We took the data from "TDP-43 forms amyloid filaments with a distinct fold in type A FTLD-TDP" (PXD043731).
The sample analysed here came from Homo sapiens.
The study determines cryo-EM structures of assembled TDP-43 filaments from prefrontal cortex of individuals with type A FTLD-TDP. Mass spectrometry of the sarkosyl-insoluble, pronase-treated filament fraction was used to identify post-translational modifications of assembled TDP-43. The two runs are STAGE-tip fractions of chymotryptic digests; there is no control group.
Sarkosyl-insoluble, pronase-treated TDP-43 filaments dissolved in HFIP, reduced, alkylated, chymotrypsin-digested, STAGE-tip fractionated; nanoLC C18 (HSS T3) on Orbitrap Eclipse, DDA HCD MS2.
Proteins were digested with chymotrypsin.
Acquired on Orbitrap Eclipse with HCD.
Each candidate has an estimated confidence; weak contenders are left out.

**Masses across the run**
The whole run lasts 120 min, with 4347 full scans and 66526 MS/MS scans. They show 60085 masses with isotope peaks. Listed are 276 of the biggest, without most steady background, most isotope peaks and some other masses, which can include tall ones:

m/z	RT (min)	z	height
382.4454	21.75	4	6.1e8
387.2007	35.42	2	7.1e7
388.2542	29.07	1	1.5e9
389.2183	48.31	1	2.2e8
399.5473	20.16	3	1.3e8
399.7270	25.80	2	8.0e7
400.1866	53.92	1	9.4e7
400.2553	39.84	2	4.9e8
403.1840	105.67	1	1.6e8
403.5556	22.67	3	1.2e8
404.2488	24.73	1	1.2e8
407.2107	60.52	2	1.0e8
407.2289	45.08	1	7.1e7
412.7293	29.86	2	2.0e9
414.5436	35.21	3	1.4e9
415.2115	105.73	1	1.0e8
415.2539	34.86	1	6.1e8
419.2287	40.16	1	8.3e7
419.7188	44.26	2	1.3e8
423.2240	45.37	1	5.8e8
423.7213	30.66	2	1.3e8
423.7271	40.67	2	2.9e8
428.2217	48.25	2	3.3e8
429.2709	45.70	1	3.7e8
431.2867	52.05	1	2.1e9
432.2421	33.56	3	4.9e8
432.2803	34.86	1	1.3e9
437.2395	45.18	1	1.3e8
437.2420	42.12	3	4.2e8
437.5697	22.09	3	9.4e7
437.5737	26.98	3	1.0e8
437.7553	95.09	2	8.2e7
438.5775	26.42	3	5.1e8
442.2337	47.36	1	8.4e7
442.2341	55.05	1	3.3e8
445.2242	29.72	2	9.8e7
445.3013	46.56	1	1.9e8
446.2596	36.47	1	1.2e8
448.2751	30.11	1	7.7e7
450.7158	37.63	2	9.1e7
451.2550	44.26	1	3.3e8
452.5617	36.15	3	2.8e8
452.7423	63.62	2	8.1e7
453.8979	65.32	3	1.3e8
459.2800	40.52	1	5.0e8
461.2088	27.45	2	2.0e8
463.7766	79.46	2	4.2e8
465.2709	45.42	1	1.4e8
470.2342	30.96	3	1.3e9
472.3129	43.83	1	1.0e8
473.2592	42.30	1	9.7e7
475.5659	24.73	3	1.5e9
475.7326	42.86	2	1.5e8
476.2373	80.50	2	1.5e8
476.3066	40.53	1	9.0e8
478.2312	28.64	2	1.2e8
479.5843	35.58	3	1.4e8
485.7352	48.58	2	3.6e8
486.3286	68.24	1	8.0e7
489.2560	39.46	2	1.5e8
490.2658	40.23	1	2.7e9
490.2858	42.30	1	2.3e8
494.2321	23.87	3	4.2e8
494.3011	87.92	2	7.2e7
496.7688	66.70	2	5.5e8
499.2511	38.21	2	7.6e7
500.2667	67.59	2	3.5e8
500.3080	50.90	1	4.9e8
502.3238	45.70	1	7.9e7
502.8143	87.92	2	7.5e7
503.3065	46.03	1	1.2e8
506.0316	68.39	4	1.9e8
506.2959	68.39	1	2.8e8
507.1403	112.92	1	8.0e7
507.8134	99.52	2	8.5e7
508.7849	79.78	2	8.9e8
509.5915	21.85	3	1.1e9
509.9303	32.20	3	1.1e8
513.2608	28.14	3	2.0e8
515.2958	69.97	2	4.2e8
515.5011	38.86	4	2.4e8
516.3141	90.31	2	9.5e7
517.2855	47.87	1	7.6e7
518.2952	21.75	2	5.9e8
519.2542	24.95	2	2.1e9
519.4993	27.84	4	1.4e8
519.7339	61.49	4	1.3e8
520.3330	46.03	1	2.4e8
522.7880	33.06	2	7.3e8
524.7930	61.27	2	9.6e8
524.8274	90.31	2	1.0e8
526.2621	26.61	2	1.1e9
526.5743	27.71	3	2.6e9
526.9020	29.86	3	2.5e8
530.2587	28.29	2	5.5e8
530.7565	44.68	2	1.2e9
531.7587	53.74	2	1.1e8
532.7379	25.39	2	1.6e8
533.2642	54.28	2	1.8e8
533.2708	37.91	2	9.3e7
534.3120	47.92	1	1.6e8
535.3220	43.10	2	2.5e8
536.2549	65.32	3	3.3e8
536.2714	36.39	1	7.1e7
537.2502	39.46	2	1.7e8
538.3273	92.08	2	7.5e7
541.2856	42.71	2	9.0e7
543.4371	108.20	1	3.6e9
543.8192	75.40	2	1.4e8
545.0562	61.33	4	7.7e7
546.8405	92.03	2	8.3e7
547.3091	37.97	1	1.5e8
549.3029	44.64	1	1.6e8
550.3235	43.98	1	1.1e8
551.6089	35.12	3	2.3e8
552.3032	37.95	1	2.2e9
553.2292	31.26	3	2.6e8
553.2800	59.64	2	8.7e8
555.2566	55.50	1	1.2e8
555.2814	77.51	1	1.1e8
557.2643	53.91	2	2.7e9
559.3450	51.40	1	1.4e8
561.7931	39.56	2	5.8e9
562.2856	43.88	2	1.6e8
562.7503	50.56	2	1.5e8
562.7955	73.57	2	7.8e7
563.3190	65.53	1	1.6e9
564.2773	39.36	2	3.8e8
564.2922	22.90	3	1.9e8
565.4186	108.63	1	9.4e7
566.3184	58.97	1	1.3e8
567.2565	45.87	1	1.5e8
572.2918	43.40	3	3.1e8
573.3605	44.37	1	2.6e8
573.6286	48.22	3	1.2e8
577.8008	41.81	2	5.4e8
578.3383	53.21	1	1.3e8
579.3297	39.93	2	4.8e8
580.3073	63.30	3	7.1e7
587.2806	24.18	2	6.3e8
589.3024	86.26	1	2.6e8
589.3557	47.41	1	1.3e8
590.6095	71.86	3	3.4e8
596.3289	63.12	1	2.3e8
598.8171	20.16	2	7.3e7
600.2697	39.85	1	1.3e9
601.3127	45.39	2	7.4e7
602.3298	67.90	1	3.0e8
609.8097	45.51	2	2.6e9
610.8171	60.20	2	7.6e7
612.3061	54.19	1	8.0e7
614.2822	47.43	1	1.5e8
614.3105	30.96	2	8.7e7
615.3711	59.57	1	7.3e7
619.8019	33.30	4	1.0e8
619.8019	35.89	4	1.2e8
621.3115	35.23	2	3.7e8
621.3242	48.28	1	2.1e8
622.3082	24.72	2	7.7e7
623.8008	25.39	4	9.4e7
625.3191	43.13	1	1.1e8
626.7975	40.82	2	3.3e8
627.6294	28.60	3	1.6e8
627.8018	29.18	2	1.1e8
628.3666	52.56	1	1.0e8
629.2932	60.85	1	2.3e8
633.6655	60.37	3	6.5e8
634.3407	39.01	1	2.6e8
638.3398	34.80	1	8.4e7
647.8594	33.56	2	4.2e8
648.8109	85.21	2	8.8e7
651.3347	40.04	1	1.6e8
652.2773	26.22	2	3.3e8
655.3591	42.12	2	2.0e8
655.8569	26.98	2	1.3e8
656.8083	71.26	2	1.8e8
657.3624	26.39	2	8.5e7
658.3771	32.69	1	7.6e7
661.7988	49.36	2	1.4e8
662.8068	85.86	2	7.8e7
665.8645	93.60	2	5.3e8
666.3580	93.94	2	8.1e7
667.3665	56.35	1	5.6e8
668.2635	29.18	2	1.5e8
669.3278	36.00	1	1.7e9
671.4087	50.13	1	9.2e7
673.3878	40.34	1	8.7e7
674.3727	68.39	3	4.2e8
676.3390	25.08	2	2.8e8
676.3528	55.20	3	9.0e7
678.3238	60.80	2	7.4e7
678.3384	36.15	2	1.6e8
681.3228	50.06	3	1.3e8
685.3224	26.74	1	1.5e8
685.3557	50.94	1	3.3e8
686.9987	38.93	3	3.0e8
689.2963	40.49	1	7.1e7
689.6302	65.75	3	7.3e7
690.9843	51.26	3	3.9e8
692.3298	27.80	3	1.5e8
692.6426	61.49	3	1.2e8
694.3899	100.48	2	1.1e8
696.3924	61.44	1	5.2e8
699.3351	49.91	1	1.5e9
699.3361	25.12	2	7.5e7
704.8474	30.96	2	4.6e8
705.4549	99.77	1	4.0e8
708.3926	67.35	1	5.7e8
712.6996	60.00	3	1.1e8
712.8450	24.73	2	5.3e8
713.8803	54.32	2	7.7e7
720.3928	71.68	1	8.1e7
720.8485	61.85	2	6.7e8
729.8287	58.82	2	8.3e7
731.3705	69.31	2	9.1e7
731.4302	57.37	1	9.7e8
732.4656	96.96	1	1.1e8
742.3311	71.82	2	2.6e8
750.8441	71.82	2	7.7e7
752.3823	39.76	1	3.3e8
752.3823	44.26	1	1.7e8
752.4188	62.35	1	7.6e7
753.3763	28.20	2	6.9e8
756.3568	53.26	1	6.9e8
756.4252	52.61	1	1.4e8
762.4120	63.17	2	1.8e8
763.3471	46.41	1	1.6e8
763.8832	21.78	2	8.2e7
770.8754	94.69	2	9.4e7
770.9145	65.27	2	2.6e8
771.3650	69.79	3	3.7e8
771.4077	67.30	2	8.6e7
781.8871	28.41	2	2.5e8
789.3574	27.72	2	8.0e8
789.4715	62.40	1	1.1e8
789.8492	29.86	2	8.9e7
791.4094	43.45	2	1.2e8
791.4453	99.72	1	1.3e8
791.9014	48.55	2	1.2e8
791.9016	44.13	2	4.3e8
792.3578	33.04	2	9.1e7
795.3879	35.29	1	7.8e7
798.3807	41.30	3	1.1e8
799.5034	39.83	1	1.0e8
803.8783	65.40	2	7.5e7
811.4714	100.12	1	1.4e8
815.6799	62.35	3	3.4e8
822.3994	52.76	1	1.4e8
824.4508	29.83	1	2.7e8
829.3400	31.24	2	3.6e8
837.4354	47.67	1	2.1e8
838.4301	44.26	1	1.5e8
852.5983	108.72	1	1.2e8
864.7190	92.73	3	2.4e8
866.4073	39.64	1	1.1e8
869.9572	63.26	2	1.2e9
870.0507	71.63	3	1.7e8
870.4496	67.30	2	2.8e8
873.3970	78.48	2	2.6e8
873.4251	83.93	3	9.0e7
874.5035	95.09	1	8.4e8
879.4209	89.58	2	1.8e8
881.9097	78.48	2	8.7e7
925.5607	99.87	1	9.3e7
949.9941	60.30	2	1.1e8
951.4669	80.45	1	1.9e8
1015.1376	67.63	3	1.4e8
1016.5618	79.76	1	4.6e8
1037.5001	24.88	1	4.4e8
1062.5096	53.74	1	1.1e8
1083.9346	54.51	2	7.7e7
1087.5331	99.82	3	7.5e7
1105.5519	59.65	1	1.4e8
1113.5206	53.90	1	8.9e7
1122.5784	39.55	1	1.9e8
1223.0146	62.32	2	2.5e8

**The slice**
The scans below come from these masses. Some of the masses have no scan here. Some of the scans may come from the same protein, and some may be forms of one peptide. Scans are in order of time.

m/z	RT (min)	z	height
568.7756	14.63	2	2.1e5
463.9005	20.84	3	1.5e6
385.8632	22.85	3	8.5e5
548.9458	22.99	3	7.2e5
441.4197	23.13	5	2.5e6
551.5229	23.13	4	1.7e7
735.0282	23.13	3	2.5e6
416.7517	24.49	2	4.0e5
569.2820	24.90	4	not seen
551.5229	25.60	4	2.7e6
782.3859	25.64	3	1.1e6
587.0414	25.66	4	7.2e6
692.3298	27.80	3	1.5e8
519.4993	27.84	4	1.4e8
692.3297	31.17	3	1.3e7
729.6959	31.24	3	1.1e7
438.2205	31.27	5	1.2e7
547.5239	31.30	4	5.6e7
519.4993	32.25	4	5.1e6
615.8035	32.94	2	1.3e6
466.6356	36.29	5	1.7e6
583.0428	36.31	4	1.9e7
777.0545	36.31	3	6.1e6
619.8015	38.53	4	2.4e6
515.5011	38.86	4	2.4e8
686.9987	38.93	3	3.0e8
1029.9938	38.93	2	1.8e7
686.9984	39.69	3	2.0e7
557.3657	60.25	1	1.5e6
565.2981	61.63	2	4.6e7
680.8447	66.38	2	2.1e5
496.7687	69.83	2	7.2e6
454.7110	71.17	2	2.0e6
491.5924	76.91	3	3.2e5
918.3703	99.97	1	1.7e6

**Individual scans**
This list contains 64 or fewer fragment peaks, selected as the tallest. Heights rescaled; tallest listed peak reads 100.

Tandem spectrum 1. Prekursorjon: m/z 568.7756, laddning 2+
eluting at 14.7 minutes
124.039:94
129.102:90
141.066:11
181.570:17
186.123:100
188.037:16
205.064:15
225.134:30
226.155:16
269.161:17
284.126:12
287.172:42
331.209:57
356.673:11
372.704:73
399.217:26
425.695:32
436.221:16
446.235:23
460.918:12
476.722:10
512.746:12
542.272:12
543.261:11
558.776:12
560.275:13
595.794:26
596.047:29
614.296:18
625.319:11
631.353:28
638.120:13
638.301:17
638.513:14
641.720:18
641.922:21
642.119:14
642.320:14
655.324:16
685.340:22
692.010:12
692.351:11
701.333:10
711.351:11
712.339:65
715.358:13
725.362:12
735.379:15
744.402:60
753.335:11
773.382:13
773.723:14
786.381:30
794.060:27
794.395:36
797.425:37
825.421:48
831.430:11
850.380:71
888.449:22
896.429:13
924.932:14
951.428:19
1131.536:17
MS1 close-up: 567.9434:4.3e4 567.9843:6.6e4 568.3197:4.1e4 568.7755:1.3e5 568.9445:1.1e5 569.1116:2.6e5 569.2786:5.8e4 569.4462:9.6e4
Marked peaks: 186.123 = b2+, 269.161 = b3-H2O+, 284.126 = int. PDA, 287.172 = b3+, 425.695 = y8++, 436.221 = y4+, 543.261 = int. PDAMK, 614.296 = int. PDAMKA, 638.301 = y6+, 701.333 = b7+, 753.335 = y7+, 786.381 = y8-CH4SO+, 850.380 = y8+, 951.428 = y9+
Possible sequences: {"GKTPDAMKAAM(ox)": "98%"}

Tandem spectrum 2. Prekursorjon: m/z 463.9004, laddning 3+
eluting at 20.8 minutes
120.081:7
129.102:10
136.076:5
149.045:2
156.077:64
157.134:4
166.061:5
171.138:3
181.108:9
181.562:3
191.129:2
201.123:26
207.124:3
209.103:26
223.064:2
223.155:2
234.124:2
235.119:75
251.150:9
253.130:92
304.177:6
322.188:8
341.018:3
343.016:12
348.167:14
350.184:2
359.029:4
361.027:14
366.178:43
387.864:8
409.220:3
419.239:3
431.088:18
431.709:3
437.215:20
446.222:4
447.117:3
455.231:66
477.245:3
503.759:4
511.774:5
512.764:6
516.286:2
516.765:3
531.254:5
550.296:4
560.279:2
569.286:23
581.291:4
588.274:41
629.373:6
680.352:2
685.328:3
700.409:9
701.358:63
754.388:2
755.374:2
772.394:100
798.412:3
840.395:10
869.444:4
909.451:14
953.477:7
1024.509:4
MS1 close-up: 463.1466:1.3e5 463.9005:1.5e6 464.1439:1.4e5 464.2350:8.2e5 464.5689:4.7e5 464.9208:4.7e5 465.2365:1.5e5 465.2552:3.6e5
Marked peaks: 156.077 = y1+, 201.123 = a2+, 235.119 = y2-H2O+, 253.130 = y2+, 322.188 = int. LHA, 348.167 = b3-H2O+, 366.178 = b3+, 387.864 = y11+++, 409.220 = a4+, 437.215 = b4+, 477.245 = y9++, 503.759 = y10-H2O++, 511.774 = b10++, 512.764 = y10++, 550.296 = b5+, 560.279 = b11-H2O++, 569.286 = b11++, 581.291 = y11++, 840.395 = y8+, 953.477 = y9+, 1024.509 = y10+
Possible sequences: {"DLHALGSARTDPH": "99%"}

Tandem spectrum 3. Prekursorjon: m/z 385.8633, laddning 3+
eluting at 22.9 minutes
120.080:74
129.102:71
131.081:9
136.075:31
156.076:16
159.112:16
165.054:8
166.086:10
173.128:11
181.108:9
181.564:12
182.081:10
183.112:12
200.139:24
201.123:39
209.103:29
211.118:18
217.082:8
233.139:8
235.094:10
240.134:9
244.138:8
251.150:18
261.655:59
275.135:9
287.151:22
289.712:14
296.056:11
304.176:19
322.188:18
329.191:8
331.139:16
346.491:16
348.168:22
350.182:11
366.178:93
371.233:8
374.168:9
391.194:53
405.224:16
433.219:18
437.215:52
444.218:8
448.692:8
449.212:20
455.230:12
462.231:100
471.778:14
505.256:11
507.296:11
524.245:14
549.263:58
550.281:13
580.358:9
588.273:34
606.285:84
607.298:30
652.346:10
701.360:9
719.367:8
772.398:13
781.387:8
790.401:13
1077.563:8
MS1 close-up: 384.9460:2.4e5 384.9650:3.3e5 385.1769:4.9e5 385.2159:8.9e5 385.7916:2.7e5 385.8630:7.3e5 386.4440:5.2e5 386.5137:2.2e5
Relative to scan 2, the neutral mass is about 234.11 Da lighter. The peaks in common include scan 2's b3+ and b4+. Shifted by that mass: scan 2's y8+ to 606.285 (y6+ here), y9+ to 719.367 (y7+ here), y10+ to 790.401 (y8+ here).
Marked peaks: 181.108 = int. HA-CO, 201.123 = a2+, 209.103 = int. HA, 217.082 = y2-H2O+, 235.094 = y2+, 251.150 = int. LH, 275.135 = y5++, 322.188 = int. LHA, 329.191 = int. ART, 348.168 = b3-H2O+, 366.178 = b3+, 374.168 = y3-NH3+, 391.194 = y3+, 437.215 = b4+, 444.218 = y4-H2O+, 455.230 = y9-H2O++, 462.231 = y4+, 549.263 = y5+, 588.273 = y6-H2O+, 606.285 = y6+, 701.360 = y7-H2O+, 719.367 = y7+, 772.398 = y8-H2O+, 790.401 = y8+
Possible sequences: {"DLHALGSARTD": "99%"}

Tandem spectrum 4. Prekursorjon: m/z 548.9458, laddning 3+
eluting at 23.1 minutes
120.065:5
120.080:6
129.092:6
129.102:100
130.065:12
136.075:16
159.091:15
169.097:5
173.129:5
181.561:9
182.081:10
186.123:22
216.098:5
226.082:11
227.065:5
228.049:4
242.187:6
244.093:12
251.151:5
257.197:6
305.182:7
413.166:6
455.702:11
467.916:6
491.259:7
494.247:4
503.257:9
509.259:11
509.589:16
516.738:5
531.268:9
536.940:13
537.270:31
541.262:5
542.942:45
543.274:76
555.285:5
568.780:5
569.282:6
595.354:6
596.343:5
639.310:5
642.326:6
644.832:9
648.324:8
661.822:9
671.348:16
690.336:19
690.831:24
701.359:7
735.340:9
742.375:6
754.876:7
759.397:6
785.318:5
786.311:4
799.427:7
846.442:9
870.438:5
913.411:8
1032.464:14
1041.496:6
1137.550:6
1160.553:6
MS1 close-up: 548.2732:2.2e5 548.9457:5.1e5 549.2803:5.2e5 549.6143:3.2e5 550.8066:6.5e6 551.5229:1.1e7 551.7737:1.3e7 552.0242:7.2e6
Marked peaks: 120.065 = y1+, 159.091 = immonium W, 169.097 = int. PA, 186.123 = int. GK, 216.098 = a2+, 226.082 = b2-H2O+, 227.065 = b2-NH3+, 242.187 = int. IK, 244.093 = b2+, 257.197 = int. KK, 305.182 = y3+, 413.166 = int. PAED, 467.916 = y12+++, 491.259 = y4+, 516.738 = y9++, 542.942 = precursor-H2O+++, 543.274 = precursor-NH3+++, 568.780 = b10-H2O++, 569.282 = b10-NH3++, 595.354 = b5-H2O+, 596.343 = b5-NH3+, 644.832 = y11++, 661.822 = b11-H2O++, 690.336 = b12-H2O++, 690.831 = b12-NH3++, 701.359 = y12++, 735.340 = y6+, 754.876 = b13-NH3++, 1032.464 = y9+, 1137.550 = b10-NH3+, 1160.553 = y10+
Possible sequences: {"QDIKKPAEDEWGKT": "99%"}

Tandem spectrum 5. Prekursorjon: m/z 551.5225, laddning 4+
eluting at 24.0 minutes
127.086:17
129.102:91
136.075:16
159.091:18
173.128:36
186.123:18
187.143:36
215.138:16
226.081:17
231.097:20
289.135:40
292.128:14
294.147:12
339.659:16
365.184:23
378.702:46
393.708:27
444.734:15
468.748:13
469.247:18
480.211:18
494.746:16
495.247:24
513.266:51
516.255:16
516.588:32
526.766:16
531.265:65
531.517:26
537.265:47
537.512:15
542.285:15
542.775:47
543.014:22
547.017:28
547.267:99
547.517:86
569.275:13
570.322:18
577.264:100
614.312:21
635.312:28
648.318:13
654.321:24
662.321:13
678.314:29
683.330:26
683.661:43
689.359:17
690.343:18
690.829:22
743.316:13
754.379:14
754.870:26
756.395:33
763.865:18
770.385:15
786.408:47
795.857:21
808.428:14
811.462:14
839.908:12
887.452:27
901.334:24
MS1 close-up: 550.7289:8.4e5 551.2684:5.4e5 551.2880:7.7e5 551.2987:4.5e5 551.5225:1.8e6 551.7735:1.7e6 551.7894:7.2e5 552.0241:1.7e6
Marked peaks: 129.102 = y1-H2O+, 159.091 = immonium W, 226.081 = b2-H2O+, 289.135 = y5++, 294.147 = y2+, 339.659 = y6++, 365.184 = y3+, 480.211 = y4+, 513.266 = b9++, 516.255 = y9-H2O++, 547.017 = precursor-H2O++++, 547.267 = precursor-NH3++++, 547.517 = precursor-NH3++++ isotope, 569.275 = b10-NH3++, 577.264 = y5+, 614.312 = y6-CH4SO+, 678.314 = y6+, 690.829 = b12-NH3++, 754.379 = b13-H2O++, 754.870 = b13-NH3++, 795.857 = y14++
Possible sequences: {"QDIKKPAEDEWGKTPDAM(ox)K": "90%"}

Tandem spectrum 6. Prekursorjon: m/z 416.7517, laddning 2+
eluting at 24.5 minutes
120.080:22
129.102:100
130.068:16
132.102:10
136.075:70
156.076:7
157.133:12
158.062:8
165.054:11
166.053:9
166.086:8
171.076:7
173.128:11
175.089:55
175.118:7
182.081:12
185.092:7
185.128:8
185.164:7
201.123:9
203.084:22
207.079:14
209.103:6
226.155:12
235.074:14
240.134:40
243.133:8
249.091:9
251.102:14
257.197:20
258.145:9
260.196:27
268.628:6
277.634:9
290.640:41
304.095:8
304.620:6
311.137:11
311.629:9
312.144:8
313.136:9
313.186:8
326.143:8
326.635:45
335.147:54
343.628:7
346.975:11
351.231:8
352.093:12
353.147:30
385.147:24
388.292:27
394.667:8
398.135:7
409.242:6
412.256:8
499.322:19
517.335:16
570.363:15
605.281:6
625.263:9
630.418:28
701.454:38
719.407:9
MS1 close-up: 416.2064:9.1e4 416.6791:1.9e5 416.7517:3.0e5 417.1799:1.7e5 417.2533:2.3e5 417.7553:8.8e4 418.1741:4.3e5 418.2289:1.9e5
Marked peaks: 132.102 = y1+, 175.089 = a2+, 203.084 = b2+, 260.196 = y2+, 351.231 = y6++, 388.292 = y3+, 499.322 = y4-H2O+, 517.335 = y4+, 630.418 = y5+, 701.454 = y6+
Possible sequences: {"MALEKKL": "99%"}

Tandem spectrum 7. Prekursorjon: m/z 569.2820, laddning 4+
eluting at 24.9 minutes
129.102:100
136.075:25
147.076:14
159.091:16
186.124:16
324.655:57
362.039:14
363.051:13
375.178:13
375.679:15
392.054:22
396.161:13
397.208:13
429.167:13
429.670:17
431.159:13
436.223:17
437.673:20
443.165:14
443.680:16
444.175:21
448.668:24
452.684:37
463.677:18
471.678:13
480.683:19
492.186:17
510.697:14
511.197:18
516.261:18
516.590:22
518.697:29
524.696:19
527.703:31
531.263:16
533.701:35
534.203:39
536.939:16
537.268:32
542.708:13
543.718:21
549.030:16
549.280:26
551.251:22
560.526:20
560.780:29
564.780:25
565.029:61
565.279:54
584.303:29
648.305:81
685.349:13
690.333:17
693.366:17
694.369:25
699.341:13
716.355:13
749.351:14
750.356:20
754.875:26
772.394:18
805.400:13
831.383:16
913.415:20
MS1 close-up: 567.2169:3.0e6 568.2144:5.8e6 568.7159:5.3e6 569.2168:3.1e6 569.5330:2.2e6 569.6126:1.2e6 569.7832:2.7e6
Compared with scan 5, the neutral mass is about 71.04 Da heavier. Shifted by that mass, divided by the ion's charge: that scan's y3+ to 436.223 (y4+ here), y4+ to 551.251 (y5+ here), y5+ to 648.305 (y6+ here), y5++ to 324.655 (y6++ here), y6+ to 749.351 (y7+ here).
Marked peaks: 159.091 = immonium W, 324.655 = y6++, 375.178 = y7++, 431.159 = int. DEW, 436.223 = y4+, 537.268 = y19++++, 551.251 = y5+, 560.780 = y10++, 564.780 = precursor-H2O++++, 565.029 = precursor-NH3++++, 565.279 = precursor-NH3++++ isotope, 584.303 = y6-CH4SO+, 648.305 = y6+, 685.349 = y7-CH4SO+, 690.333 = b12-H2O++, 699.341 = b12++, 749.351 = y7+, 754.875 = b13-NH3++, 805.400 = b14-NH3++, 831.383 = y15++
Possible sequences: {"QDIKKPAEDEWGKTPDAM(ox)KA": "90%"}

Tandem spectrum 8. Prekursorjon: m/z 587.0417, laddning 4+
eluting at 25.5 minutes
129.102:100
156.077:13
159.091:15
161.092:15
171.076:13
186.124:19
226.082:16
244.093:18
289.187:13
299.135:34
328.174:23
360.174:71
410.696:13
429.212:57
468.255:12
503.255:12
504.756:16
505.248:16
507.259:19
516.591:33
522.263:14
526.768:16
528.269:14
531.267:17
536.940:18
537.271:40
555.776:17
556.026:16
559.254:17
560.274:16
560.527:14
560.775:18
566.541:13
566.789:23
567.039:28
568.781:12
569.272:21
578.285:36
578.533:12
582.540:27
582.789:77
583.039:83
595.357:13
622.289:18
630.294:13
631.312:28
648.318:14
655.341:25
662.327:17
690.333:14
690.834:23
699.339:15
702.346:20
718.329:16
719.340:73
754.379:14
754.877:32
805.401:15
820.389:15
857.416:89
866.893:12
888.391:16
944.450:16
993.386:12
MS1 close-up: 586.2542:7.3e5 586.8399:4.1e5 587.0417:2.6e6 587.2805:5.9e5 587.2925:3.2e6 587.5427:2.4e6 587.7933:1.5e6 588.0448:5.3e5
Relative to scan 7, the neutral mass is about 71.04 Da heavier. Shared peaks include that scan's b12++. Shifted by that mass, divided by the ion's charge: that scan's y4+ to 507.259 (y5+ here), y5+ to 622.289 (y6+ here), y6+ to 719.340 (y7+ here), y6++ to 360.174 (y7++ here), y7+ to 820.389 (y8+ here).
Marked peaks: 159.091 = immonium W, 161.092 = y2+, 226.082 = b2-H2O+, 244.093 = b2+, 289.187 = y3+, 328.174 = y7-CH4SO++, 360.174 = y7++, 410.696 = y8++, 503.255 = y10++, 504.756 = b9-NH3++, 507.259 = y5+, 559.254 = int. PDAM(ox)K, 568.781 = b10-H2O++, 569.272 = b10-NH3++, 582.540 = precursor-H2O++++, 582.789 = precursor-NH3++++, 583.039 = precursor-NH3++++ isotope, 595.357 = b5-H2O+, 622.289 = y6+, 630.294 = int. PDAM(ox)KA, 655.341 = y7-CH4SO+, 690.333 = b12-H2O++, 690.834 = b12-H2O++ isotope, 699.339 = b12++, 718.329 = y13++, 719.340 = y7+, 754.379 = b13-H2O++, 754.877 = b13-NH3++, 805.401 = b14-NH3++, 820.389 = y8+, 866.893 = y16++
Possible sequences: {"QDIKKPAEDEWGKTPDAM(ox)KAA": "99%"}

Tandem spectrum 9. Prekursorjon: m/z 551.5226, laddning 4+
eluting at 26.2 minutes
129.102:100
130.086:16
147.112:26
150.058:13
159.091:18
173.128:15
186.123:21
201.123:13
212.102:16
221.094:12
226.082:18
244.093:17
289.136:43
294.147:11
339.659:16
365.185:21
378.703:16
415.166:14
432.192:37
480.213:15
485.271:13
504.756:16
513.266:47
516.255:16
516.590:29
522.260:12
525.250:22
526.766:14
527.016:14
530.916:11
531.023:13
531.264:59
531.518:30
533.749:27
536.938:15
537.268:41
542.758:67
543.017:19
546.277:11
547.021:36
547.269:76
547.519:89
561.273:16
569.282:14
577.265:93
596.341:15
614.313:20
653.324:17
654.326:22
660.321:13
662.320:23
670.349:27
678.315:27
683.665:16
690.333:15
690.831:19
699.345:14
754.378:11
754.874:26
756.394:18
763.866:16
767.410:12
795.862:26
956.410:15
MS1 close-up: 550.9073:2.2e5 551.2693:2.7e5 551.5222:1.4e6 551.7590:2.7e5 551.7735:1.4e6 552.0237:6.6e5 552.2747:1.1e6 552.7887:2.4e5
The same precursor as scan 5, but 2 min later. The peaks in common include scan 5's y2+, y3+, y4+, y5+, y5++, y6+, y6++ and y14++.
Marked peaks: 129.102 = y1-H2O+, 130.086 = y1-NH3+, 147.112 = y1+, 159.091 = immonium W, 186.123 = int. GK, 226.082 = b2-H2O+, 244.093 = b2+, 289.136 = y5++, 294.147 = y2+, 339.659 = y6++, 365.185 = y3+, 480.213 = y4+, 485.271 = b4+, 504.756 = b9-NH3++, 513.266 = b9++, 516.255 = y9-H2O++, 525.250 = y9++, 530.916 = y14+++, 547.021 = precursor-H2O++++, 547.269 = precursor-NH3++++, 547.519 = precursor-NH3++++ isotope, 569.282 = b10-NH3++, 577.265 = y5+, 596.341 = b5-NH3+, 614.313 = y6-CH4SO+, 662.320 = b11-NH3++, 678.315 = y6+, 690.333 = b12-H2O++, 690.831 = b12-NH3++, 699.345 = b12++, 754.378 = b13-H2O++, 754.874 = b13-NH3++, 795.862 = y14++
Possible sequences: {"QDIKKPAEDEWGKTPDAM(ox)K": "99%"}

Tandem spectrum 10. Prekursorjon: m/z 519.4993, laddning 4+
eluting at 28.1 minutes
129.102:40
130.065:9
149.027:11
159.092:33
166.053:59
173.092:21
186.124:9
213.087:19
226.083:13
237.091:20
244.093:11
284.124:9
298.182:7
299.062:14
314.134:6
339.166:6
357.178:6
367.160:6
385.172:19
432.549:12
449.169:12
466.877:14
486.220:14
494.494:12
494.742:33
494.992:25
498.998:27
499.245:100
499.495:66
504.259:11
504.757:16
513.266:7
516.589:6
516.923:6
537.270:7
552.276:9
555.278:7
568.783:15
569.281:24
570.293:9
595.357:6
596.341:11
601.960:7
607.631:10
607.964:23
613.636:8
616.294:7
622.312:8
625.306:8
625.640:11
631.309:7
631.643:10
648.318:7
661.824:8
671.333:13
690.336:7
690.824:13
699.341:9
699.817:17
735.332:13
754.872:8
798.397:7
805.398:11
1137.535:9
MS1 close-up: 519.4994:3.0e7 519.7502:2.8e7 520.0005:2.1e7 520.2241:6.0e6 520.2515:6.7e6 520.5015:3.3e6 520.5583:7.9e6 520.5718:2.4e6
Against scan 5, the neutral mass is about 128.09 Da lighter. Recurring here: that scan's b9++. Moved by the same mass: scan 5's y2+ to 166.053 (y1+ here), y3+ to 237.091 (y2+ here), y5+ to 449.169 (y4+ here).
Marked peaks: 159.092 = immonium W, 166.053 = y1+, 173.092 = y2-CH4SO+, 226.083 = b2-H2O+, 237.091 = y2+, 244.093 = b2+, 284.124 = int. PDA, 298.182 = b5-H2O++, 314.134 = int. TPD, 339.166 = b3-H2O+, 357.178 = b3+, 385.172 = y4-CH4SO+, 449.169 = y4+, 486.220 = y5-CH4SO+, 504.259 = b9-H2O++, 504.757 = b9-NH3++, 513.266 = b9++, 568.783 = b10-H2O++, 569.281 = b10-NH3++, 595.357 = b5-H2O+, 596.341 = b5-NH3+, 613.636 = b16+++, 661.824 = b11-H2O++, 671.333 = y7-CH4SO+, 690.336 = b12-H2O++, 690.824 = b12-NH3++, 699.341 = b12++, 735.332 = y7+, 754.872 = b13-NH3++, 805.398 = b14-NH3++, 1137.535 = b10-NH3+
Possible sequences: {"QDIKKPAEDEWGKTPDAM(ox)": "90%"}

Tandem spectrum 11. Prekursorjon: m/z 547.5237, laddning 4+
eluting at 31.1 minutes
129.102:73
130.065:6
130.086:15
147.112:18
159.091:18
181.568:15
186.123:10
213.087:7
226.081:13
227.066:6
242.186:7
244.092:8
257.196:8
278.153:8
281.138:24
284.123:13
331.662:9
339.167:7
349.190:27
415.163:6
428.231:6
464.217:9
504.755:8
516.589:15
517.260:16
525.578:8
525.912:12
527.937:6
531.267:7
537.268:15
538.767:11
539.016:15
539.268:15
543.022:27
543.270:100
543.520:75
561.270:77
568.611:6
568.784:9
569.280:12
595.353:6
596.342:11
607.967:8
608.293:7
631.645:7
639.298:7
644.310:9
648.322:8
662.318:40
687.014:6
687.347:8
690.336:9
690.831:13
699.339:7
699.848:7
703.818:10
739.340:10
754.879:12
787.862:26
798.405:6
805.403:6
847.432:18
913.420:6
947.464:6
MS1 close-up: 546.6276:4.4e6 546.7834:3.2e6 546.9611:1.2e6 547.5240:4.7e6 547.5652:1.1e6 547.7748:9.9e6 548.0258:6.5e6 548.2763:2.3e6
Against scan 5, the neutral mass is about 16.00 Da lighter. Shifted by that mass, divided by the ion's charge: scan 5's y2+ to 278.153, y3+ to 349.190, y4+ to 464.217, y5+ to 561.270, y5++ to 281.138.
Marked peaks: 129.102 = y1-H2O+, 130.086 = y1-NH3+, 147.112 = y1+, 159.091 = immonium W, 186.123 = int. GK, 213.087 = int. PD, 226.081 = b2-H2O+, 227.066 = b2-NH3+, 242.186 = int. IK, 244.092 = b2+, 257.196 = int. KK, 278.153 = y2+, 281.138 = y5++, 284.123 = int. PDA, 331.662 = y6++, 339.167 = b3-H2O+, 349.190 = y3+, 415.163 = int. PDAM, 464.217 = y4+, 504.755 = b9-NH3++, 517.260 = y9++, 525.578 = y14+++, 525.912 = y14+++ isotope, 543.022 = precursor-H2O++++, 543.270 = precursor-NH3++++, 543.520 = precursor-NH3++++ isotope, 561.270 = y5+, 568.784 = b10-H2O++, 569.280 = b10-NH3++, 595.353 = b5-H2O+, 596.342 = b5-NH3+, 639.298 = y11++, 644.310 = y6-H2O+, 662.318 = y6+, 687.014 = y18+++, 687.347 = y18+++ isotope, 690.336 = b12-H2O++, 690.831 = b12-NH3++, 699.339 = b12++, 703.818 = y12++, 739.340 = y13++, 754.879 = b13-NH3++, 787.862 = y14++, 805.403 = b14-NH3++, 847.432 = y8+
Possible sequences: {"QDIKKPAEDEWGKTPDAMK": "99%"}

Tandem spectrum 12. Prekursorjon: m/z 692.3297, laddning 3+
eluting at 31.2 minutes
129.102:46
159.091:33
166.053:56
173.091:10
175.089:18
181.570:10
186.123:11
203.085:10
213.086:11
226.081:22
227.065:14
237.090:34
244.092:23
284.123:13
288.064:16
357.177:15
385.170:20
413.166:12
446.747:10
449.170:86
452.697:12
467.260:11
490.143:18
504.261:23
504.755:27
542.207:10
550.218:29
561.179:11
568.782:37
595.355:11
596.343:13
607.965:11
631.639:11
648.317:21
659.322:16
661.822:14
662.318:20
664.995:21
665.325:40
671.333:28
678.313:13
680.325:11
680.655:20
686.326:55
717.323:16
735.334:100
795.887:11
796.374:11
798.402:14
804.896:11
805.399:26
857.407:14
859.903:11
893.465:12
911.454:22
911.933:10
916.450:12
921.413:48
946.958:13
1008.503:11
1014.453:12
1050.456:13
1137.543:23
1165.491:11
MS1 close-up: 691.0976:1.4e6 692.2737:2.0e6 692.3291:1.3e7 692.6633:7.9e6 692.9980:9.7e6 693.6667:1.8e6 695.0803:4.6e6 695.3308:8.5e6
Same neutral mass as scan 10, in a different charge state, but 3 min later. Recurring here: scan 10's b2+, b3+, y1+, y2+, y4+ and y7+.
Marked peaks: 159.091 = immonium W, 166.053 = y1+, 173.091 = y2-CH4SO+, 186.123 = int. GK, 213.086 = int. PD, 226.081 = b2-H2O+, 227.065 = b2-NH3+, 237.090 = y2+, 244.092 = b2+, 284.123 = int. PDA, 357.177 = b3+, 385.170 = y4-CH4SO+, 413.166 = int. PAED, 446.747 = b8-H2O++, 449.170 = y4+, 452.697 = y8-NH3++, 467.260 = b4-H2O+, 504.261 = b9-H2O++, 504.755 = b9-NH3++, 542.207 = int. PAEDE, 550.218 = y5+, 568.782 = b10-H2O++, 595.355 = b5-H2O+, 596.343 = b5-NH3+, 661.822 = b11-H2O++, 662.318 = b11-NH3++, 671.333 = y7-CH4SO+, 678.313 = y6+, 686.326 = precursor-H2O+++, 717.323 = y7-H2O+, 735.334 = y7+, 804.896 = b14-H2O++, 805.399 = b14-NH3++, 859.903 = y15++, 893.465 = b8-NH3+, 916.450 = y16++, 921.413 = y8+, 946.958 = b17-NH3++, 1008.503 = b9-NH3+, 1050.456 = y9+, 1137.543 = b10-NH3+, 1165.491 = y10+
Possible sequences: {"QDIKKPAEDEWGKTPDAM(ox)": "95%"}

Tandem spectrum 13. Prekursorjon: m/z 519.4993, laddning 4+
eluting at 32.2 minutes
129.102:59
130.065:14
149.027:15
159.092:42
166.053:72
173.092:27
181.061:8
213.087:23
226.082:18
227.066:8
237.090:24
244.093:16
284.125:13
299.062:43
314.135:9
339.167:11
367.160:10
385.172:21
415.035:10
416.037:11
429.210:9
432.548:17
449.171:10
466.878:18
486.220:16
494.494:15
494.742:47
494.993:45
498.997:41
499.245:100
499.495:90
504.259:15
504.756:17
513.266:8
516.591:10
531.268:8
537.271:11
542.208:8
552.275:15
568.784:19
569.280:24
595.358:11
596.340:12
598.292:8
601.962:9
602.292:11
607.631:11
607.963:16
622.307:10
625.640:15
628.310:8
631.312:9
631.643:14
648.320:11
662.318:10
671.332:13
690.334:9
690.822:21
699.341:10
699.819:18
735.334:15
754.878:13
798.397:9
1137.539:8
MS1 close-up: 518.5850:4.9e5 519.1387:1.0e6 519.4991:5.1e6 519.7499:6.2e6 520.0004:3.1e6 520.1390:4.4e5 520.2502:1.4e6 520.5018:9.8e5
Same precursor as scan 10, but 4 min later. Shared peaks include that scan's b2+, b9++, b12++, y1+, y2+, y4+ and y7+.
Marked peaks: 159.092 = immonium W, 166.053 = y1+, 173.092 = y2-CH4SO+, 226.082 = b2-H2O+, 227.066 = b2-NH3+, 237.090 = y2+, 244.093 = b2+, 284.125 = int. PDA, 314.135 = int. TPD, 339.167 = b3-H2O+, 385.172 = y4-CH4SO+, 449.171 = y4+, 486.220 = y5-CH4SO+, 504.259 = b9-H2O++, 504.756 = b9-NH3++, 513.266 = b9++, 542.208 = int. PAEDE, 568.784 = b10-H2O++, 569.280 = b10-NH3++, 595.358 = b5-H2O+, 596.340 = b5-NH3+, 662.318 = b11-NH3++, 671.332 = y7-CH4SO+, 690.334 = b12-H2O++, 690.822 = b12-NH3++, 699.341 = b12++, 735.334 = y7+, 754.878 = b13-NH3++, 1137.539 = b10-NH3+
Possible sequences: {"QDIKKPAEDEWGKTPDAM(ox)": "90%"}

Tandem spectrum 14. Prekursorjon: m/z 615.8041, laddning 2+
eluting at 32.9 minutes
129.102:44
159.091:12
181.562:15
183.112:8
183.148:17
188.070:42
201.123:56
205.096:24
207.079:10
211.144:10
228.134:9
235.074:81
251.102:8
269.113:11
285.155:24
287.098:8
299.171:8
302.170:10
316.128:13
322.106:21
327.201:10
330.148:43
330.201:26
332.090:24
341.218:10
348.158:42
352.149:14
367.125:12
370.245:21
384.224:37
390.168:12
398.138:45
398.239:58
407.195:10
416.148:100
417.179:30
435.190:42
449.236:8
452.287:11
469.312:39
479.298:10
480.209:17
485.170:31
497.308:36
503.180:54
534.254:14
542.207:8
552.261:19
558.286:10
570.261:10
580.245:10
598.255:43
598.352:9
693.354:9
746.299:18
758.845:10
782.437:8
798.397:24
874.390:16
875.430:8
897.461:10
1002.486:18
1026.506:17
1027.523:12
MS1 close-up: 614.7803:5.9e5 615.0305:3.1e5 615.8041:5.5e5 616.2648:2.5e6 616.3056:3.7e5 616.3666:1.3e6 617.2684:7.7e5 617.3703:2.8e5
Marked peaks: 159.091 = immonium W, 201.123 = a2+, 205.096 = y1+, 316.128 = y2-H2O+, 327.201 = b6++, 449.236 = b8++, 558.286 = y9++, 746.299 = y6+, 782.437 = b7+, 874.390 = y7+, 897.461 = b8+, 1002.486 = y8+, 1026.506 = b9+
Possible sequences: {"DIKKPAEDEW": "99%"}

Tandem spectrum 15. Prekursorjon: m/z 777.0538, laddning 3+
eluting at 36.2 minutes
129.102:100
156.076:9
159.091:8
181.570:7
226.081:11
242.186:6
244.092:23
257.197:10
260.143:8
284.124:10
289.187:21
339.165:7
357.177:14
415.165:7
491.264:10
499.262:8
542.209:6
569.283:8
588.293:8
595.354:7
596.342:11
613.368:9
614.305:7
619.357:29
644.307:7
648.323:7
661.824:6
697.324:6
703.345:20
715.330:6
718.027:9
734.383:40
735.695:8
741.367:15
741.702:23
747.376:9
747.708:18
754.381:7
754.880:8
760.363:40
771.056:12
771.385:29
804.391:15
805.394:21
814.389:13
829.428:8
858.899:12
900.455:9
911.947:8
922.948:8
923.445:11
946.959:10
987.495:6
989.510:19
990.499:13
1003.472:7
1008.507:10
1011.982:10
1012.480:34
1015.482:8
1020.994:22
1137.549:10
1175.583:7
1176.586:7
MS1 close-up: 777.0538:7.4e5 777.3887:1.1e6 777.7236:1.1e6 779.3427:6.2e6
Compared with scan 8, this peptide measures about 16.00 Da lighter. Shared peaks include that scan's b2+ and y3+. Shifted by that mass, divided by the ion's charge: scan 8's y5+ to 491.264, y7+ to 703.345, y8+ to 804.391, y16++ to 858.899.
Marked peaks: 159.091 = immonium W, 226.081 = b2-H2O+, 242.186 = int. IK, 244.092 = b2+, 257.197 = int. KK, 260.143 = int. MK, 284.124 = int. PDA, 289.187 = y3+, 339.165 = b3-H2O+, 357.177 = b3+, 415.165 = int. PDAM, 491.264 = y5+, 542.209 = int. PAEDE, 569.283 = b10-NH3++, 588.293 = y11++, 595.354 = b5-H2O+, 596.342 = b5-NH3+, 613.368 = b5+, 644.307 = y12-NH3++, 661.824 = b11-H2O++, 703.345 = y7+, 754.381 = b13-H2O++, 754.880 = b13-NH3++, 771.056 = precursor-H2O+++, 771.385 = precursor-NH3+++, 804.391 = y8+, 805.394 = b14-NH3++, 858.899 = y16++, 922.948 = y17++, 923.445 = y17++ isotope, 946.959 = b17-NH3++, 989.510 = y10+, 1008.507 = b9-NH3+, 1011.982 = b18-H2O++, 1012.480 = b18-NH3++, 1020.994 = b18++, 1137.549 = b10-NH3+, 1175.583 = y11+, 1176.586 = y11+ isotope
Possible sequences: {"QDIKKPAEDEWGKTPDAMKAA": "99%"}

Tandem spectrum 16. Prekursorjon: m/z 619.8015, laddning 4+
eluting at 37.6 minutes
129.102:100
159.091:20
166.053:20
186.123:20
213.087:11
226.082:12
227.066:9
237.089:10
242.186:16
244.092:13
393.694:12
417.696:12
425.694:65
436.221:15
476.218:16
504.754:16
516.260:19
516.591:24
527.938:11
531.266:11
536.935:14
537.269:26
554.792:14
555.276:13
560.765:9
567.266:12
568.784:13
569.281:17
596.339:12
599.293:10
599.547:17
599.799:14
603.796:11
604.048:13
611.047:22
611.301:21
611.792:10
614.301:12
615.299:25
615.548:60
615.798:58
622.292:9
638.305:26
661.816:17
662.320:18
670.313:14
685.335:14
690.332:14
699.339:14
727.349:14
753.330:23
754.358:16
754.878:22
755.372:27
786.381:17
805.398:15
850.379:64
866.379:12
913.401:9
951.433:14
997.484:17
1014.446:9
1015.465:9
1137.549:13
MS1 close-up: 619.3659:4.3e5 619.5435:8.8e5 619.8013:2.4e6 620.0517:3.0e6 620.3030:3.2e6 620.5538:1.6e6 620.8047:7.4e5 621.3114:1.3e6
Relative to scan 8, this peptide measures about 131.04 Da heavier. Recurring here: scan 8's b2+ and b12++. Moved by the same mass, divided by the ion's charge: that scan's y5+ to 638.305 (y6+ here), y6+ to 753.330 (y7+ here), y7+ to 850.379 (y8+ here), y7++ to 425.694 (y8++ here), y8+ to 951.433 (y9+ here).
Marked peaks: 159.091 = immonium W, 166.053 = y1+, 186.123 = int. GK, 213.087 = int. PD, 226.082 = b2-H2O+, 227.066 = b2-NH3+, 237.089 = y2+, 242.186 = int. IK, 244.092 = b2+, 393.694 = y8-CH4SO++, 425.694 = y8++, 436.221 = y4+, 476.218 = y9++, 504.754 = b9-NH3++, 531.266 = y10-H2O++, 567.266 = y5+, 568.784 = y11++, 569.281 = b10-NH3++, 596.339 = b5-NH3+, 614.301 = int. PDAMKA, 615.299 = precursor-H2O++++, 615.548 = precursor-NH3++++, 615.798 = precursor-NH3++++ isotope, 638.305 = y6+, 661.816 = y12++, 662.320 = b11-NH3++, 690.332 = b12-H2O++, 699.339 = b12++, 753.330 = y7+, 754.878 = b13-NH3++, 786.381 = y8-CH4SO+, 805.398 = b14-NH3++, 850.379 = y8+, 951.433 = y9+, 1137.549 = b10-NH3+
Possible sequences: {"QDIKKPAEDEWGKTPDAMKAAM(ox)": "98%"}

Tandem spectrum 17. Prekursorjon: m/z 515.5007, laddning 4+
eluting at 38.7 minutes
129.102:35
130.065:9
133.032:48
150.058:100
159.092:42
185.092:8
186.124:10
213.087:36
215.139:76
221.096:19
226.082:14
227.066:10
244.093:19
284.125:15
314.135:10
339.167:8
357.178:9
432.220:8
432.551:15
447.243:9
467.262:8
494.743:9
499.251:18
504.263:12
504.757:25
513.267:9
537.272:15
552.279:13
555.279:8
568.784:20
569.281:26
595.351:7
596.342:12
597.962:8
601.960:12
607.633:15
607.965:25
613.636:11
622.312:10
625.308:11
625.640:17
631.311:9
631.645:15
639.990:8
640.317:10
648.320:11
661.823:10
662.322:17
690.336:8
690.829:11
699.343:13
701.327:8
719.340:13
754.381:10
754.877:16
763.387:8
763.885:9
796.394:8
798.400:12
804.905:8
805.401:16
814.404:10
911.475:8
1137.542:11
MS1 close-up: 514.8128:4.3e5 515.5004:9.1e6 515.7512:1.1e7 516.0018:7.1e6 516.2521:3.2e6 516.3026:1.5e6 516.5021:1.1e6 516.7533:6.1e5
Relative to scan 12, the neutral mass is about 15.99 Da lighter. Recurring here: scan 12's b2+ and b3+. Moved by the same mass: scan 12's y1+ to 150.058, y2+ to 221.096, y6+ to 662.322, y7+ to 719.340.
Marked peaks: 150.058 = y1+, 159.092 = immonium W, 185.092 = int. PD-CO, 186.124 = int. GK, 213.087 = int. PD, 221.096 = y2+, 226.082 = b2-H2O+, 227.066 = b2-NH3+, 244.093 = b2+, 284.125 = int. PDA, 314.135 = int. TPD, 339.167 = b3-H2O+, 357.178 = b3+, 447.243 = b8-NH3++, 467.262 = b4-H2O+, 504.263 = b9-H2O++, 504.757 = b9-NH3++, 513.267 = b9++, 568.784 = b10-H2O++, 569.281 = b10-NH3++, 595.351 = b5-H2O+, 596.342 = b5-NH3+, 613.636 = b16+++, 661.823 = b11-H2O++, 662.322 = y6+, 690.336 = b12-H2O++, 690.829 = b12-NH3++, 699.343 = b12++, 701.327 = y7-H2O+, 719.340 = y7+, 754.381 = b13-H2O++, 754.877 = b13-NH3++, 763.387 = b13++, 763.885 = b13++ isotope, 804.905 = b14-H2O++, 805.401 = b14-NH3++, 1137.542 = b10-NH3+
Possible sequences: {"QDIKKPAEDEWGKTPDAM": "90%"}

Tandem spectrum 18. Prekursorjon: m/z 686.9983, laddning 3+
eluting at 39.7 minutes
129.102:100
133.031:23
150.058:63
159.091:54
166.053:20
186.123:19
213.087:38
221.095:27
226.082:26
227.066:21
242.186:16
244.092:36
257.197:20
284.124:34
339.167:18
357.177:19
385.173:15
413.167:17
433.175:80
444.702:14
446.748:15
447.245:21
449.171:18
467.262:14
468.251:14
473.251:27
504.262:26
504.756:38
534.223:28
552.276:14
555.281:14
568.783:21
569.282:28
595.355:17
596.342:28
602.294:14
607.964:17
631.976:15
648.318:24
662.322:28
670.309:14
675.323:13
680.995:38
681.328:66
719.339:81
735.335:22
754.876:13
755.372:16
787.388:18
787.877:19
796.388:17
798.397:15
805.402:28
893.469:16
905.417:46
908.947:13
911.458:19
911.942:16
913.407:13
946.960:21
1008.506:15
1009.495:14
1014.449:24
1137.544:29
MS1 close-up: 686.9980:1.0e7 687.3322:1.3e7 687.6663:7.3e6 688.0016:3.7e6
The same neutral mass as scan 17, at another charge. Shared peaks include scan 17's b2+, b3+, y1+, y2+, y6+ and y7+.
Marked peaks: 150.058 = y1+, 159.091 = immonium W, 186.123 = int. GK, 213.087 = int. PD, 221.095 = y2+, 226.082 = b2-H2O+, 227.066 = b2-NH3+, 242.186 = int. IK, 244.092 = b2+, 257.197 = int. KK, 284.124 = int. PDA, 339.167 = b3-H2O+, 357.177 = b3+, 385.173 = int. TPDA, 413.167 = int. PAED, 433.175 = y4+, 444.702 = y8-NH3++, 446.748 = b8-H2O++, 467.262 = b4-H2O+, 473.251 = int. WGKT, 504.262 = b9-H2O++, 504.756 = b9-NH3++, 534.223 = y5+, 568.783 = b10-H2O++, 569.282 = b10-H2O++ isotope, 595.355 = b5-H2O+, 596.342 = b5-NH3+, 662.322 = y6+, 680.995 = precursor-H2O+++, 681.328 = precursor-NH3+++, 719.339 = y7+, 754.876 = b13-NH3++, 755.372 = b13-NH3++ isotope, 805.402 = b14-NH3++, 893.469 = b8-NH3+, 905.417 = y8+, 946.960 = b17-NH3++, 1008.506 = b9-NH3+, 1137.544 = b10-NH3+
Possible sequences: {"QDIKKPAEDEWGKTPDAM": "99%"}

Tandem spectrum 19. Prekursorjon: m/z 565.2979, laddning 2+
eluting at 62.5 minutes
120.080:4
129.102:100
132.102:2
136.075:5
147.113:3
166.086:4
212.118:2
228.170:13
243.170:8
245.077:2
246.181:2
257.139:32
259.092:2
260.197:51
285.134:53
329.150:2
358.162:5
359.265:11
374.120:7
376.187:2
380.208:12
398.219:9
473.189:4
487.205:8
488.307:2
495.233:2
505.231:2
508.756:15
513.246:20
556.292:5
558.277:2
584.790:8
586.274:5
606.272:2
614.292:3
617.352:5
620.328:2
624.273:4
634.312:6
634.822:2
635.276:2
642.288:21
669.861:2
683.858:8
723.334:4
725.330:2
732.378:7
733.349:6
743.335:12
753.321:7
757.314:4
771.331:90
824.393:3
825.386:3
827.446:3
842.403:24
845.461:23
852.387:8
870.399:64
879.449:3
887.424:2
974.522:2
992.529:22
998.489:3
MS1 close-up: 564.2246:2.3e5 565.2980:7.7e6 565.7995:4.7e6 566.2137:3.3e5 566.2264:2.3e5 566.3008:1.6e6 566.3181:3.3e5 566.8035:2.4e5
Marked peaks: 120.080 = immonium F, 132.102 = y1+, 228.170 = int. VK, 243.170 = y2-NH3+, 245.077 = int. DE, 257.139 = a2+, 259.092 = int. EE, 260.197 = y2+, 285.134 = b2+, 358.162 = int. LDE, 359.265 = y3+, 374.120 = int. DEE, 376.187 = int. FLD, 380.208 = b3-H2O+, 398.219 = b3+, 473.189 = int. DEEV, 487.205 = int. LDEE, 488.307 = y4+, 495.233 = b4-H2O+, 505.231 = int. FLDE, 513.246 = b4+, 556.292 = precursor-H2O++, 614.292 = a5+, 617.352 = y5+, 624.273 = b5-H2O+, 642.288 = b5+, 732.378 = y6+, 743.335 = a6+, 753.321 = b6-H2O+, 771.331 = b6+, 827.446 = y7-H2O+, 842.403 = a7+, 845.461 = y7+, 852.387 = b7-H2O+, 870.399 = b7+, 974.522 = y8-H2O+, 992.529 = y8+, 998.489 = b8+
Possible sequences: {"HFLDEEVKL": "99%"}

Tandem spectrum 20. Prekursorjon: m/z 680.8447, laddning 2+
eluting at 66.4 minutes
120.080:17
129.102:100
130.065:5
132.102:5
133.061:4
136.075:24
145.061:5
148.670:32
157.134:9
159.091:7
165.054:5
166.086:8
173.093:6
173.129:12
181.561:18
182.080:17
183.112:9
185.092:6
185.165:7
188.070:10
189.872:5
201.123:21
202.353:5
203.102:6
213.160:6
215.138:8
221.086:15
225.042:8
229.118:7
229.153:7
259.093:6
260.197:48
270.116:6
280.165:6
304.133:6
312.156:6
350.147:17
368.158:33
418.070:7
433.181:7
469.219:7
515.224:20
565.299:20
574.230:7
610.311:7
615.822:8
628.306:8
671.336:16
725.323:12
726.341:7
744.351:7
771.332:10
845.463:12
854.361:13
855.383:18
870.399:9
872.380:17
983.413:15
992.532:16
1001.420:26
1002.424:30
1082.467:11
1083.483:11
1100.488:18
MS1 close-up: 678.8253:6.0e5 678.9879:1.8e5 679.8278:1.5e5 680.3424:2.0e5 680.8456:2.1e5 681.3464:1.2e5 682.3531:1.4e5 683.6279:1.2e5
Marked peaks: 120.080 = immonium F, 132.102 = y1+, 203.102 = a2+, 260.197 = y2+, 350.147 = b3-H2O+, 368.158 = b3+, 515.224 = b4+, 565.299 = y9++, 615.822 = y10++, 628.306 = b5+, 671.336 = precursor-H2O++, 725.323 = b6-H2O+, 845.463 = y7+, 854.361 = b7-H2O+, 872.380 = b7+, 983.413 = b8-H2O+, 992.532 = y8+, 1001.420 = b8+, 1002.424 = b8+ isotope, 1100.488 = b9+
Possible sequences: {"ETHFLDEEVKL selected as M+1": "99%"}

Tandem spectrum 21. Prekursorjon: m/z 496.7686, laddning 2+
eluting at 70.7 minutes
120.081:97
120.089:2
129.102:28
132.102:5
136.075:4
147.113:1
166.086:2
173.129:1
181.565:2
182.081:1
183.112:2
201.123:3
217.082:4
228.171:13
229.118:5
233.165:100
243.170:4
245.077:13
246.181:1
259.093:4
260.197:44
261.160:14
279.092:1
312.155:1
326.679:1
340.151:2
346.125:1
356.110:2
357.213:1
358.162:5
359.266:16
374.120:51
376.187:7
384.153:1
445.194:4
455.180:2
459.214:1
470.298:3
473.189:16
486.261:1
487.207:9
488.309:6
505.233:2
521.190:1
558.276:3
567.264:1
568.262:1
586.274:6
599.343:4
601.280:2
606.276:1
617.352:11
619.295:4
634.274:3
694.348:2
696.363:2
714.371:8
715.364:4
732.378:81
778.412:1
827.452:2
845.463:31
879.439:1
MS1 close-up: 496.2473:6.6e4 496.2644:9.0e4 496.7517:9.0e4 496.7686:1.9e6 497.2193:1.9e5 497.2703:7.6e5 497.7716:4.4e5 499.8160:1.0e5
Against scan 19, this peptide measures about 137.06 Da lighter. Shared peaks include that scan's y1+, y2+, y3+, y4+, y5+, y6+ and y7+. Shifted by that mass: scan 19's b3+ to 261.160 (b2+ here), b4+ to 376.187 (b3+ here), b5+ to 505.233 (b4+ here), b6+ to 634.274 (b5+ here).
Marked peaks: 120.081 = immonium F, 132.102 = y1+, 201.123 = int. LD-CO, 217.082 = int. DE-CO, 228.171 = int. VK, 229.118 = int. LD, 233.165 = a2+, 243.170 = y2-NH3+, 245.077 = int. DE, 259.093 = int. EE, 260.197 = y2+, 261.160 = b2+, 340.151 = int. LDE-H2O, 356.110 = int. DEE-H2O, 357.213 = int. EVK, 358.162 = int. LDE, 359.266 = y3+, 374.120 = int. DEE, 376.187 = b3+, 470.298 = y4-H2O+, 473.189 = int. DEEV, 487.207 = int. LDEE, 488.309 = y4+, 505.233 = b4+, 599.343 = y5-H2O+, 606.276 = a5+, 617.352 = y5+, 634.274 = b5+, 714.371 = y6-H2O+, 732.378 = y6+, 827.452 = y7-H2O+, 845.463 = y7+
Possible sequences: {"FLDEEVKL": "99%"}

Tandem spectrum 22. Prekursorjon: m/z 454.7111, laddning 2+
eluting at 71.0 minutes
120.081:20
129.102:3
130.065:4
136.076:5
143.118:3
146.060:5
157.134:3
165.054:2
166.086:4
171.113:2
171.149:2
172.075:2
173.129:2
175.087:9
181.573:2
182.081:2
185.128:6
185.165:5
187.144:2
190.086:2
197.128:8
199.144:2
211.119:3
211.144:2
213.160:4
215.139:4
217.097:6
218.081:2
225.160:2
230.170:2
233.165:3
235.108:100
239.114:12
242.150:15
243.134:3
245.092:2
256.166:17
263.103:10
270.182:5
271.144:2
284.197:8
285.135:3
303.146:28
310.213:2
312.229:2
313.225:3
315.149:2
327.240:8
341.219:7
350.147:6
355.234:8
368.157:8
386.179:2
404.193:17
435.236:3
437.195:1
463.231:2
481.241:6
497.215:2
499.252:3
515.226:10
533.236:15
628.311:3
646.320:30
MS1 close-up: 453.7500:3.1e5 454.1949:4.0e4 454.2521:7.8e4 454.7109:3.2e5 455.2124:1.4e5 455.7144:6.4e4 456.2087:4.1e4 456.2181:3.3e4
Marked peaks: 120.081 = immonium F, 166.086 = y1+, 211.119 = int. TH-CO, 215.139 = int. LE-CO, 235.108 = a2+, 239.114 = int. TH, 243.134 = int. LE, 245.092 = b2-H2O+, 263.103 = b2+, 285.135 = y2-H2O+, 303.146 = y2+, 350.147 = int. ETH-H2O, 368.157 = int. ETH, 386.179 = y3-H2O+, 404.193 = y3+, 481.241 = int. LETH, 515.226 = y4-H2O+, 533.236 = y4+, 628.311 = y5-H2O+, 646.320 = y5+
Possible sequences: {"DFLETHF": "99%"}

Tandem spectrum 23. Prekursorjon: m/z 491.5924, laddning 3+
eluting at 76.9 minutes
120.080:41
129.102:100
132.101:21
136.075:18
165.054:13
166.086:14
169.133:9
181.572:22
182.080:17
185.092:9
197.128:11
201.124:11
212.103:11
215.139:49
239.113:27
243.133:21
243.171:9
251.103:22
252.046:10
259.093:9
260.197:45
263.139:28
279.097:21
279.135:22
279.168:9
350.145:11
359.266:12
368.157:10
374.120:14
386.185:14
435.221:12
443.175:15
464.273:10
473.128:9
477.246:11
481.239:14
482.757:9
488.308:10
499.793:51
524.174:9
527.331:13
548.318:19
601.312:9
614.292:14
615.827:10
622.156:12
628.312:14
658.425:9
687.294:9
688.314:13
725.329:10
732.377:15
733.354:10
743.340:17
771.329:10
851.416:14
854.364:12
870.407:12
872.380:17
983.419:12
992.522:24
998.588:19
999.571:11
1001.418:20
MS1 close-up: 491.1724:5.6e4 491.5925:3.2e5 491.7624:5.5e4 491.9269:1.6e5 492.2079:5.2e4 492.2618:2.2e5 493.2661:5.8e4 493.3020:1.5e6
Against scan 19, this peptide measures about 343.17 Da heavier. Recurring here: scan 19's y1+, y2+, y3+, y4+, y6+ and y8+. Moved by the same mass: scan 19's b2+ to 628.312 (b5+ here).
Marked peaks: 120.080 = immonium F, 132.101 = y1+, 215.139 = a2+, 243.133 = b2+, 243.171 = y2-NH3+, 260.197 = y2+, 350.145 = int. ETH-H2O, 359.266 = y3+, 368.157 = int. ETH, 374.120 = int. DEE, 386.185 = int. THF, 481.239 = b4+, 488.308 = y4+, 615.827 = y10++, 628.312 = b5+, 732.377 = y6+, 992.522 = y8+
Possible sequences: {"LETHFLDEEVKL": "99%"}

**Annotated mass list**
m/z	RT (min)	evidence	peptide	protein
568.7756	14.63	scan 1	GKTPDAMKAAM(ox)	FTL
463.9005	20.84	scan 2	DLHALGSARTDPH	FTL
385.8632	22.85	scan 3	DLHALGSARTD	FTL
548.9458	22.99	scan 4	QDIKKPAEDEWGKT	FTL
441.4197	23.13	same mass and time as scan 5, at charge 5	QDIKKPAEDEWGKTPDAM(ox)K	FTL
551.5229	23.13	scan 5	QDIKKPAEDEWGKTPDAM(ox)K	FTL
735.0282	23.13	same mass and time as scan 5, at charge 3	QDIKKPAEDEWGKTPDAM(ox)K	FTL
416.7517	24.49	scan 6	MALEKKL	FTL
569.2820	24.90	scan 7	QDIKKPAEDEWGKTPDAM(ox)KA	FTL
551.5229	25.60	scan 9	QDIKKPAEDEWGKTPDAM(ox)K	FTL
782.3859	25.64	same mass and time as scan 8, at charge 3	QDIKKPAEDEWGKTPDAM(ox)KAA	FTL
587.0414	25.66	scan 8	QDIKKPAEDEWGKTPDAM(ox)KAA	FTL
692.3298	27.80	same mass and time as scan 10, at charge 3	QDIKKPAEDEWGKTPDAM(ox)	FTL
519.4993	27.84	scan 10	QDIKKPAEDEWGKTPDAM(ox)	FTL
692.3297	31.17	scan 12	QDIKKPAEDEWGKTPDAM(ox)	FTL
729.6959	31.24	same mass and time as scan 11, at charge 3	QDIKKPAEDEWGKTPDAMK	FTL
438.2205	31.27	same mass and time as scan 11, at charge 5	QDIKKPAEDEWGKTPDAMK	FTL
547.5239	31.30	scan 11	QDIKKPAEDEWGKTPDAMK	FTL
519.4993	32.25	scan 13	QDIKKPAEDEWGKTPDAM(ox)	FTL
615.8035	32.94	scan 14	DIKKPAEDEW	FTL
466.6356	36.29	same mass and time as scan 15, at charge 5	QDIKKPAEDEWGKTPDAMKAA	FTL
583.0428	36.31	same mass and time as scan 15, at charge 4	QDIKKPAEDEWGKTPDAMKAA	FTL
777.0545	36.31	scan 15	QDIKKPAEDEWGKTPDAMKAA	FTL
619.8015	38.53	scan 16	QDIKKPAEDEWGKTPDAMKAAM(ox)	FTL
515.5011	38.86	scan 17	QDIKKPAEDEWGKTPDAM	FTL
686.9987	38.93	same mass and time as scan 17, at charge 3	QDIKKPAEDEWGKTPDAM	FTL
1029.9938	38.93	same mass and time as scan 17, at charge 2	QDIKKPAEDEWGKTPDAM	FTL
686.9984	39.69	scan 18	QDIKKPAEDEWGKTPDAM	FTL
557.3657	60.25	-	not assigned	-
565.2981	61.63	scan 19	HFLDEEVKL	FTL
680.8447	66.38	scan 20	ETHFLDEEVKL selected as M+1	FTL
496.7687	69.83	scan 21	FLDEEVKL	FTL
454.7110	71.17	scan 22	DFLETHF	FTL
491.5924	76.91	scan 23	LETHFLDEEVKL	FTL
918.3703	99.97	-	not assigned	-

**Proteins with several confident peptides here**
- Scans 1, 2, 3, 4, 5, 6, 7, 8, 9, 10, 11, 12, 13, 14, 15, 16, 17, 18, 19, 20, 21, 22 and 23: 16 peptides of Ferritin light chain (FTL, P02792). These scans cover residues 80-107, 113-125 and 128-141 of its 175 residues.